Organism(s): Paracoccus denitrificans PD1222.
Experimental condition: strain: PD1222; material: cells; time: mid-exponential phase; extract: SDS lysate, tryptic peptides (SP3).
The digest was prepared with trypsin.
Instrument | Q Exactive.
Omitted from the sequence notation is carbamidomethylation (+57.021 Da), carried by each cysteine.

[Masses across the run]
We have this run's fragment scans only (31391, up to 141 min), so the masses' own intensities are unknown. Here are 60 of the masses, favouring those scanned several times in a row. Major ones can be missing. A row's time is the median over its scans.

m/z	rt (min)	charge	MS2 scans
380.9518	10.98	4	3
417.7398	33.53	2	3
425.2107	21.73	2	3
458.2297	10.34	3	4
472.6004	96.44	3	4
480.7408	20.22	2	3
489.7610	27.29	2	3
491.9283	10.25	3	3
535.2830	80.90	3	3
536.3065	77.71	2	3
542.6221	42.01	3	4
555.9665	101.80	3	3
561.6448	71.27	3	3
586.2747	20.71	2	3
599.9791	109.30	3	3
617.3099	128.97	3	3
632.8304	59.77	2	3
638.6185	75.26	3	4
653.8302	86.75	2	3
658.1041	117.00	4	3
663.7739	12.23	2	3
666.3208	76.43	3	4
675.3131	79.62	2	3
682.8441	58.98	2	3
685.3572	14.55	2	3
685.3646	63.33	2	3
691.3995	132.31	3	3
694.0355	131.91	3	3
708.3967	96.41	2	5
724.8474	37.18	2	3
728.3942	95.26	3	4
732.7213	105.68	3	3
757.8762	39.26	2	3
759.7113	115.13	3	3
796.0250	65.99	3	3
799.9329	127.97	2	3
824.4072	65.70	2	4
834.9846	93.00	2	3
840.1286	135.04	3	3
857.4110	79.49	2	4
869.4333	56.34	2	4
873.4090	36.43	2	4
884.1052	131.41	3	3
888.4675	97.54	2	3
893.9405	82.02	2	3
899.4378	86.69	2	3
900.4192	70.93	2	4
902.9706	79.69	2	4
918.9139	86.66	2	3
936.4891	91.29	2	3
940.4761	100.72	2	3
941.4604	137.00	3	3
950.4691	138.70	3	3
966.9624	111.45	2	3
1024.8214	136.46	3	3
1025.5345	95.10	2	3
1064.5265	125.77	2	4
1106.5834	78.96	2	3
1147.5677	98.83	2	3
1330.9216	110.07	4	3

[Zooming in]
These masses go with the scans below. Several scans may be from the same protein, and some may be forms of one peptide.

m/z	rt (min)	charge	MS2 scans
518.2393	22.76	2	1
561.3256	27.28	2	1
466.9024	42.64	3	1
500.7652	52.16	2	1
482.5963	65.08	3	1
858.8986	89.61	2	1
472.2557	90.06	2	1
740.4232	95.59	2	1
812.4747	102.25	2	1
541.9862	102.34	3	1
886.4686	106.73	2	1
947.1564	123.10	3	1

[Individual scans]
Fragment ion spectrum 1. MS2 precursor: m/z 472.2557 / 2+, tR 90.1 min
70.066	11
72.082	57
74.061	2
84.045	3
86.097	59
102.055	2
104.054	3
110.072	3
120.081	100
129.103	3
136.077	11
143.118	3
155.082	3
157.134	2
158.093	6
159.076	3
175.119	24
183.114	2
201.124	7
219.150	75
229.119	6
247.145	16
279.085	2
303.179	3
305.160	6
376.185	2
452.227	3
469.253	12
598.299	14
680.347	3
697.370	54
Interpretation: FVVEFFR
ID confidence: high
Source protein: Phosphatidylglycerol--prolipoprotein diacylglyceryl transferase (lgt, A1B461)
Assignments: 120.08 -> imm(F), 219.15 -> a2, 72.08 -> imm(V), 697.37 -> y5, 175.12 -> y1, 247.15 -> b2, 598.30 -> y4, 469.25 -> y3, 201.12 -> int VE-CO, 305.16 -> y2-NH3, 229.12 -> int VE, 158.09 -> y1-NH3, 680.35 -> y5-NH3, 84.05 -> imm(E-H2O), 452.23 -> y3-NH3, 102.06 -> imm(E), 376.19 -> int VEF

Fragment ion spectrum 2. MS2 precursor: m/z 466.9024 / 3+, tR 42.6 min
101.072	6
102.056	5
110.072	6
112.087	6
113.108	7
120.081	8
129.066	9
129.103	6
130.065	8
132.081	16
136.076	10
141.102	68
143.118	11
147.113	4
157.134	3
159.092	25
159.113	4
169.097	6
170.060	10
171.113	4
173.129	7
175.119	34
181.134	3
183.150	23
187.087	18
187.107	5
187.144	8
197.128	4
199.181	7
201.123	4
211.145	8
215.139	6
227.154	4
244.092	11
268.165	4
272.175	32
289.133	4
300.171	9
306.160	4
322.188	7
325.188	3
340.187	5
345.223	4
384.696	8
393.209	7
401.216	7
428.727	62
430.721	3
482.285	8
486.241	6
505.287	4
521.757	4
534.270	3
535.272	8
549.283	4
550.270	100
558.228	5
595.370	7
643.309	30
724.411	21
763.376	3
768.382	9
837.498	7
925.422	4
Interpretation: LWGADAPMRPER
ID confidence: high
Source protein: Phosphatidylglycerol--prolipoprotein diacylglyceryl transferase (lgt, A1B461)
Assignments: 550.27 -> y10^2, 141.10 -> int AP-CO, 428.73 -> y7^2, 175.12 -> y1, 272.18 -> a2, 643.31 -> y11^2, 159.09 -> imm(W), 244.09 -> int GAD, 300.17 -> b2, 129.07 -> int GA, 768.38 -> y6-NH3, 384.70 -> y6-NH3^2, 401.22 -> y3, 393.21 -> y6^2, 112.09 -> imm(R-NH3), 169.10 -> int AP, 101.07 -> int GA-CO, 486.24 -> y8^2, 102.06 -> imm(E), 521.76 -> y9^2

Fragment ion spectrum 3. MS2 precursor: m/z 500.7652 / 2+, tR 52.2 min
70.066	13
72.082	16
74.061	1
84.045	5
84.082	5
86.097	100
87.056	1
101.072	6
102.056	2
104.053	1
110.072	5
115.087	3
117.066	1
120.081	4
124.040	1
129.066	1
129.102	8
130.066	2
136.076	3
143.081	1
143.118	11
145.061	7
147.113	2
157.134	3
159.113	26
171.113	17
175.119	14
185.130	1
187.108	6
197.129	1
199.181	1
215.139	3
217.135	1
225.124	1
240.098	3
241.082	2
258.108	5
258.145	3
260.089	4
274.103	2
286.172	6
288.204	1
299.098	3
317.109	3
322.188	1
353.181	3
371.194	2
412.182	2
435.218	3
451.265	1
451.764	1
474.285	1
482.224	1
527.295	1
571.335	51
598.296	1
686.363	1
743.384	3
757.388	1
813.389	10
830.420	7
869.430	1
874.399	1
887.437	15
Interpretation: LGSGDPWLR
ID confidence: high
Source protein: Probable branched-chain-amino-acid aminotransferase (Pden_4434, A1BAF4)
Assignments: 86.10 -> imm(L/I), 571.34 -> y4, 171.11 -> b2, 887.44 -> y8, 175.12 -> y1, 70.07 -> imm(P), 143.12 -> a2, 813.39 -> y7-NH3, 145.06 -> int GS, 830.42 -> y7, 286.17 -> y4^2, 260.09 -> int SGD, 743.38 -> y6, 317.11 -> int GSGD, 258.15 -> b3, 435.22 -> y8-H2O^2, 412.18 -> b5-H2O, 869.43 -> y8-H2O, 288.20 -> y2, 117.07 -> int GS-CO, 686.36 -> y5, 474.29 -> y3

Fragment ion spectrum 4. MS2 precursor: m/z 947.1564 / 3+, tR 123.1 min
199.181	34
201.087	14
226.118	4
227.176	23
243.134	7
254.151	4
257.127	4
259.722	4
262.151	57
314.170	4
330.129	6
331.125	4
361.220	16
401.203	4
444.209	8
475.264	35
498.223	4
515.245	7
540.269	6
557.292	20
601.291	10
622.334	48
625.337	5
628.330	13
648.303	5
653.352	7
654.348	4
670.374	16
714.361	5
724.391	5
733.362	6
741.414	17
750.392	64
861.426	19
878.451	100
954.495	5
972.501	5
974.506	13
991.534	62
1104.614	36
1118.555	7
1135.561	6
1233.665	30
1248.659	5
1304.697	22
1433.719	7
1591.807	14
Interpretation: IITDNLASGSYLGTEAELLQQFNVSR
ID confidence: fairly high
Assignments: 878.45 -> y7, 750.39 -> y6, 991.53 -> y8, 262.15 -> y2, 622.33 -> y5, 1104.61 -> y9, 475.26 -> y4, 199.18 -> a2, 1233.67 -> y10, 227.18 -> b2, 1304.70 -> y11, 557.29 -> b5, 861.43 -> y7-NH3, 741.41 -> b7, 361.22 -> y3, 670.37 -> b6, 201.09 -> int EA, 1591.81 -> y14, 974.51 -> y8-NH3, 444.21 -> int ITDN, 653.35 -> b6-NH3, 1118.56 -> b11-NH3, 1433.72 -> y12, 243.13 -> int EL, 330.13 -> int EAE, 540.27 -> b5-NH3, 733.36 -> y6-NH3, 1135.56 -> b11, 1248.66 -> b12, 954.50 -> b10-H2O, 724.39 -> b7-NH3, 972.50 -> b10, 257.13 -> int QQ, 331.13 -> int TDN, 401.20 -> int LGTE, 314.17 -> int AEL

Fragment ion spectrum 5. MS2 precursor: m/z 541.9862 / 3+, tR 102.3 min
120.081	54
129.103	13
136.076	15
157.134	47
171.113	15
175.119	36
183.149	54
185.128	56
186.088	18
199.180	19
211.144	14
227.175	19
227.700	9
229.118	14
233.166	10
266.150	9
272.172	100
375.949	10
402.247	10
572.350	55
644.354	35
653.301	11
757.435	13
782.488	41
Interpretation: LADALSVATPIGLGLGR
ID confidence: fairly high
Source protein: Phosphatidylglycerol--prolipoprotein diacylglyceryl transferase (lgt, A1B461)
Assignments: 185.13 -> b2, 572.35 -> y6, 157.13 -> a2, 782.49 -> y8, 175.12 -> y1, 402.25 -> y4

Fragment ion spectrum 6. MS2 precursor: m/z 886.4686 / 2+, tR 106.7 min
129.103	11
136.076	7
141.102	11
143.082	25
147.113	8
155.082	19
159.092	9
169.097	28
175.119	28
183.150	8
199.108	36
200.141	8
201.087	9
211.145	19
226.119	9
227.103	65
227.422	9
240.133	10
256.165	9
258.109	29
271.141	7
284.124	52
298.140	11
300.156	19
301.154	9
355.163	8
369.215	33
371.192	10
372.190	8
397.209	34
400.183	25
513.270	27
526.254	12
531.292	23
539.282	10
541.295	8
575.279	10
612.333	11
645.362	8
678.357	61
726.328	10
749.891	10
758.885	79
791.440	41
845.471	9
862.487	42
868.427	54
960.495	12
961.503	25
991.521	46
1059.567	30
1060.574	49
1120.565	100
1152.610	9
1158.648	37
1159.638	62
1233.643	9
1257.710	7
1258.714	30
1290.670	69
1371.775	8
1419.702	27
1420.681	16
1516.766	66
Interpretation: AALPEGIEEAIFLNER
ID confidence: high
Source protein: Probable branched-chain-amino-acid aminotransferase (Pden_4434, A1BAF4)
Assignments: 1120.57 -> y9, 758.89 -> y13^2, 1290.67 -> y11, 1516.77 -> y13, 227.10 -> int PE, 678.36 -> y5, 284.12 -> int PEG, 991.52 -> y8, 862.49 -> y7, 791.44 -> y6, 199.11 -> int PE-CO, 397.21 -> int LPEG, 175.12 -> y1, 1419.70 -> y12, 143.08 -> b2, 531.29 -> y4, 211.15 -> int LP, 300.16 -> int EGI, 526.25 -> int PEGIE, 539.28 -> b6, 256.17 -> b3, 201.09 -> int EA, 1233.64 -> y10, 183.15 -> int LP-CO
Probably co-isolated: AAAGELVVVDSLNIAEAK (2+, m/z 885.48): 147.11 -> y1, 271.14 -> b4, 400.18 -> b5, 513.27 -> b6, 612.33 -> b7, 845.47 -> y8, 960.50 -> y9, 1059.57 -> y10, 1257.71 -> y12

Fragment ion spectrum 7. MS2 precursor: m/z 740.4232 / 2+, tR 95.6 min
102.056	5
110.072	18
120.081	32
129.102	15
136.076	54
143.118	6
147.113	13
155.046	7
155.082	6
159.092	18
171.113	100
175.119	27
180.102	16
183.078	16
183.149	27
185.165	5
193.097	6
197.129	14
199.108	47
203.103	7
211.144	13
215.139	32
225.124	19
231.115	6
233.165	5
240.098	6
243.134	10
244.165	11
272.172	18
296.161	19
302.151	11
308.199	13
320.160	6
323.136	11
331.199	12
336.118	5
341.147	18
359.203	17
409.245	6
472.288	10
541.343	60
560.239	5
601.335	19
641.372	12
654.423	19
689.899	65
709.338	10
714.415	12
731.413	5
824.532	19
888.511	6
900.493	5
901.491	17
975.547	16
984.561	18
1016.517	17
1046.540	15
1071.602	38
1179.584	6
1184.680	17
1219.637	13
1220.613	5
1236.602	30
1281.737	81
Interpretation: TPPLSCGLLPGVLR
ID confidence: high
Source protein: Probable branched-chain-amino-acid aminotransferase (Pden_4434, A1BAF4)
Assignments: 171.11 -> a2, 1281.74 -> y12, 689.90 -> y13^2, 541.34 -> y5, 199.11 -> b2, 1071.60 -> y10, 183.15 -> int PL-CO, 175.12 -> y1, 824.53 -> y8, 296.16 -> b3, 984.56 -> y9, 1184.68 -> y11, 211.14 -> int PL, 308.20 -> int PPL, 641.37 -> y12^2, 409.25 -> b4, 155.08 -> int PG, 731.41 -> precursor-H2O^2
Probably co-isolated: ELGYDWIELSPR (2+, m/z 739.37): 243.13 -> b2, 272.17 -> y2, 359.20 -> y3, 472.29 -> y4, 601.34 -> y5, 714.42 -> y6, 900.49 -> y7

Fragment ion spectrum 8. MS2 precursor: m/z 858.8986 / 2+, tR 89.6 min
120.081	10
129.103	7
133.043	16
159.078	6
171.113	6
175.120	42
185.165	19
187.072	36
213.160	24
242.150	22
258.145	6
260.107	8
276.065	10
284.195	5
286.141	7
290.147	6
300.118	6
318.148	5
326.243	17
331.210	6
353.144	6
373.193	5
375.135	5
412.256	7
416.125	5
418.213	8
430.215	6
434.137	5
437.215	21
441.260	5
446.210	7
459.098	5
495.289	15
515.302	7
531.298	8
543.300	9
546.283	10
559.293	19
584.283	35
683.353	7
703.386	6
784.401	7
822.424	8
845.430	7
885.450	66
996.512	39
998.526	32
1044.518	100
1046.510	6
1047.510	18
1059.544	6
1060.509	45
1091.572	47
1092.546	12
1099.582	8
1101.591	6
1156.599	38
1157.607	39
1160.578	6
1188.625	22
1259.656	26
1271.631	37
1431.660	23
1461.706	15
Interpretation: GEVCDGTITTVFFDR
ID confidence: high
Source protein: Probable branched-chain-amino-acid aminotransferase (Pden_4434, A1BAF4)
Assignments: 885.45 -> y7, 175.12 -> y1, 1157.61 -> y10 M+1, 1156.60 -> y10, 1271.63 -> y11, 187.07 -> b2, 584.28 -> y4, 998.53 -> y8, 1431.66 -> y12, 437.22 -> y3, 133.04 -> imm(C(cam)), 120.08 -> imm(F), 1099.58 -> y9, 784.40 -> y6, 286.14 -> b3, 683.35 -> y5, 159.08 -> a2, 290.15 -> y2, 258.15 -> a3, 375.14 -> int VCD, 434.14 -> int CDGT

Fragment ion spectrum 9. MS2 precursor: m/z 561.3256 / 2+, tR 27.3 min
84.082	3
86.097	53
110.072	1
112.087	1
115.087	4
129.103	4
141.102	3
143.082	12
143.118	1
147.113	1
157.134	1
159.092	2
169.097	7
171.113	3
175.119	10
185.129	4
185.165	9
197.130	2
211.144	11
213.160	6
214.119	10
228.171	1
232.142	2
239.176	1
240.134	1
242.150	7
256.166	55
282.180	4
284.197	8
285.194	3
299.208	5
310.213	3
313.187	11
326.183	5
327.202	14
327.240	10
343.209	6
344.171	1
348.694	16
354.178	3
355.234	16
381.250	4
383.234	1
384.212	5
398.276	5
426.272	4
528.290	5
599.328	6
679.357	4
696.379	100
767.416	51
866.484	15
Interpretation: AALVAPAGQPAR
ID confidence: high
Source protein: Probable branched-chain-amino-acid aminotransferase (Pden_4434, A1BAF4)
Assignments: 696.38 -> y7, 256.17 -> b3, 86.10 -> imm(L/I), 767.42 -> y8, 355.23 -> b4, 348.69 -> y7^2, 866.48 -> y9, 143.08 -> b2, 327.24 -> a4, 175.12 -> y1, 185.17 -> int LV-CO, 284.20 -> int ALV, 169.10 -> int AP, 213.16 -> int LV, 599.33 -> y6, 343.21 -> y3, 398.28 -> a5, 528.29 -> y5, 384.21 -> y8^2, 326.18 -> y3-NH3, 381.25 -> int LVAP, 679.36 -> y7-NH3, 185.13 -> int AL, 115.09 -> a2, 426.27 -> b5, 354.18 -> int PAGQ, 141.10 -> int AP-CO, 171.11 -> int VA, 157.13 -> int AL-CO, 112.09 -> imm(R-NH3), 143.12 -> int VA-CO, 240.13 -> int APA, 228.17 -> a3

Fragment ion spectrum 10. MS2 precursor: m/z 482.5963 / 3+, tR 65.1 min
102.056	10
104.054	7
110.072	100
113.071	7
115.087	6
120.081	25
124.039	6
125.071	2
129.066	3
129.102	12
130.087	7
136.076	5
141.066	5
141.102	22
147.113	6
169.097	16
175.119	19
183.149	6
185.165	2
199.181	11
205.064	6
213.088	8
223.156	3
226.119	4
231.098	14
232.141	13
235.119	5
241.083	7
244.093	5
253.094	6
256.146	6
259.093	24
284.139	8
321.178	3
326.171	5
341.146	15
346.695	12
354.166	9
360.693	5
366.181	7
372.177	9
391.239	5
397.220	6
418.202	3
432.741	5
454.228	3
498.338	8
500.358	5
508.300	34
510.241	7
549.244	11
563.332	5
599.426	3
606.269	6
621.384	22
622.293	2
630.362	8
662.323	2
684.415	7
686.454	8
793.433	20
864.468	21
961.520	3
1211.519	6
Interpretation: EELLPAGDLPHVR
ID confidence: high
Source protein: Probable branched-chain-amino-acid aminotransferase (Pden_4434, A1BAF4)
Assignments: 110.07 -> imm(H), 508.30 -> y4, 259.09 -> b2, 141.10 -> int PA-CO, 621.38 -> y5, 864.47 -> y8, 793.43 -> y7, 175.12 -> y1, 169.10 -> int PA, 341.15 -> int PAGD, 231.10 -> a2, 102.06 -> a1, 372.18 -> b3, 354.17 -> b3-H2O, 241.08 -> b2-H2O, 397.22 -> y7^2, 244.09 -> int AGD, 326.17 -> int DLP, 235.12 -> int PH, 432.74 -> y8^2, 226.12 -> int PAG, 129.07 -> int AG, 961.52 -> y9, 454.23 -> int PAGDL

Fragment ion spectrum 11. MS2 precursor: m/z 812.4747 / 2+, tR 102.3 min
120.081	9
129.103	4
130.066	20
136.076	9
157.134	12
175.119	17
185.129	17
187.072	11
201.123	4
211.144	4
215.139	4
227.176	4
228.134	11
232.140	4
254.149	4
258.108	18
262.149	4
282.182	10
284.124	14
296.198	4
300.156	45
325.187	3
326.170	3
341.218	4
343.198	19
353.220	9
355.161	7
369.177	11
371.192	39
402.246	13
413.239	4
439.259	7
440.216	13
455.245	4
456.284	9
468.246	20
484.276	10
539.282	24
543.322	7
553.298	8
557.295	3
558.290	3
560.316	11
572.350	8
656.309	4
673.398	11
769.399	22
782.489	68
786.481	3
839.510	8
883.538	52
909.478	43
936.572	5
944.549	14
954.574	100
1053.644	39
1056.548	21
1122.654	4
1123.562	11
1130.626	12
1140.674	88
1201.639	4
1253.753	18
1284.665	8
Same neutral mass as scan 5, at another charge and at about the same time. The peaks in common include scan 5's b2, y1, y4, y6 and y8.
Interpretation: LADALSVATPIGLGLGR
ID confidence: high
Source protein: Phosphatidylglycerol--prolipoprotein diacylglyceryl transferase (lgt, A1B461)
Assignments: 954.57 -> y10, 1140.67 -> y12, 782.49 -> y8, 883.54 -> y9, 300.16 -> b3, 371.19 -> b4, 1053.64 -> y11, 343.20 -> a4, 1253.75 -> y13, 258.11 -> int ADA, 185.13 -> b2, 175.12 -> y1, 402.25 -> y4, 157.13 -> a2, 187.07 -> int AD, 484.28 -> b5, 456.28 -> a5, 553.30 -> b6-H2O, 572.35 -> y6, 201.12 -> int LS, 232.14 -> y2, 211.14 -> int PI, 1122.65 -> y12-H2O
Probably co-isolated: GGIIDIFPPGDTGPIR (2+, m/z 812.94): 228.13 -> b3, 341.22 -> b4, 543.32 -> y5, 909.48 -> y9, 1056.55 -> y10, 1284.67 -> y12

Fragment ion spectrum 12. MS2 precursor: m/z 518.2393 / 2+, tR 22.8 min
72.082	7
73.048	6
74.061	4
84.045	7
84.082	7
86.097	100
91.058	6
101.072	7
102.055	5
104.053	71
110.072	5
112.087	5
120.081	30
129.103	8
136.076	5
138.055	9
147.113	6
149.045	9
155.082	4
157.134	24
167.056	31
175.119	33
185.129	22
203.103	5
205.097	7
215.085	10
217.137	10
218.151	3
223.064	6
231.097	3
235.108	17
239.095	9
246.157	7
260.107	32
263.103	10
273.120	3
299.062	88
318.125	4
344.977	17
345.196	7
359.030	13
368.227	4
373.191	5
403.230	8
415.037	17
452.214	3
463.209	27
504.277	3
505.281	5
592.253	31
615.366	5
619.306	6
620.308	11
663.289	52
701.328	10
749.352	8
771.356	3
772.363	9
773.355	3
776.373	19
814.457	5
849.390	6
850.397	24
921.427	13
Interpretation: AGMLAEGACR
ID confidence: high
Source protein: Probable branched-chain-amino-acid aminotransferase (Pden_4434, A1BAF4)
Assignments: 86.10 -> imm(L/I), 104.05 -> imm(M), 663.29 -> y6, 175.12 -> y1, 260.11 -> b3, 592.25 -> y5, 463.21 -> y4, 157.13 -> int LA-CO, 185.13 -> int LA, 776.37 -> y7, 701.33 -> b8, 101.07 -> a2, 345.20 -> a4, 84.05 -> imm(E-H2O), 102.06 -> imm(E), 373.19 -> b4, 112.09 -> imm(R-NH3), 318.13 -> y2-NH3

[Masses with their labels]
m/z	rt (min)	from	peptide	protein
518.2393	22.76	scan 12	AGMLAEGACR	Probable branched-chain-amino-acid aminotransferase (A1BAF4)
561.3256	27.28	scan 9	AALVAPAGQPAR	Probable branched-chain-amino-acid aminotransferase (A1BAF4)
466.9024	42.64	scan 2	LWGADAPMRPER	lgt
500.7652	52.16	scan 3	LGSGDPWLR	Probable branched-chain-amino-acid aminotransferase (A1BAF4)
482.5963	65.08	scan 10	EELLPAGDLPHVR	Probable branched-chain-amino-acid aminotransferase (A1BAF4)
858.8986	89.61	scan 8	GEVCDGTITTVFFDR	Probable branched-chain-amino-acid aminotransferase (A1BAF4)
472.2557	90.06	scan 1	FVVEFFR	lgt
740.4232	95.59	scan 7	TPPLSCGLLPGVLR	Probable branched-chain-amino-acid aminotransferase (A1BAF4)
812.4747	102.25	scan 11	LADALSVATPIGLGLGR	lgt
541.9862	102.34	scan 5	LADALSVATPIGLGLGR	lgt
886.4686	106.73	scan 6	AALPEGIEEAIFLNER	Probable branched-chain-amino-acid aminotransferase (A1BAF4)
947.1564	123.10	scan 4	IITDNLASGSYLGTEAELLQQFNVSR	-

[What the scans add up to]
- Scans 1, 2, 5 and 11: 3 peptides of Phosphatidylglycerol--prolipoprotein diacylglyceryl transferase (lgt, A1B461). These scans cover residues 50-61, 132-148 and 234-240 of its 296 residues.
- Scans 3, 6, 7, 8, 9, 10 and 12: 7 peptides of Probable branched-chain-amino-acid aminotransferase (Pden_4434, A1BAF4). These scans cover residues 36-47, 81-89, 103-133 and 139-175 of its 192 residues.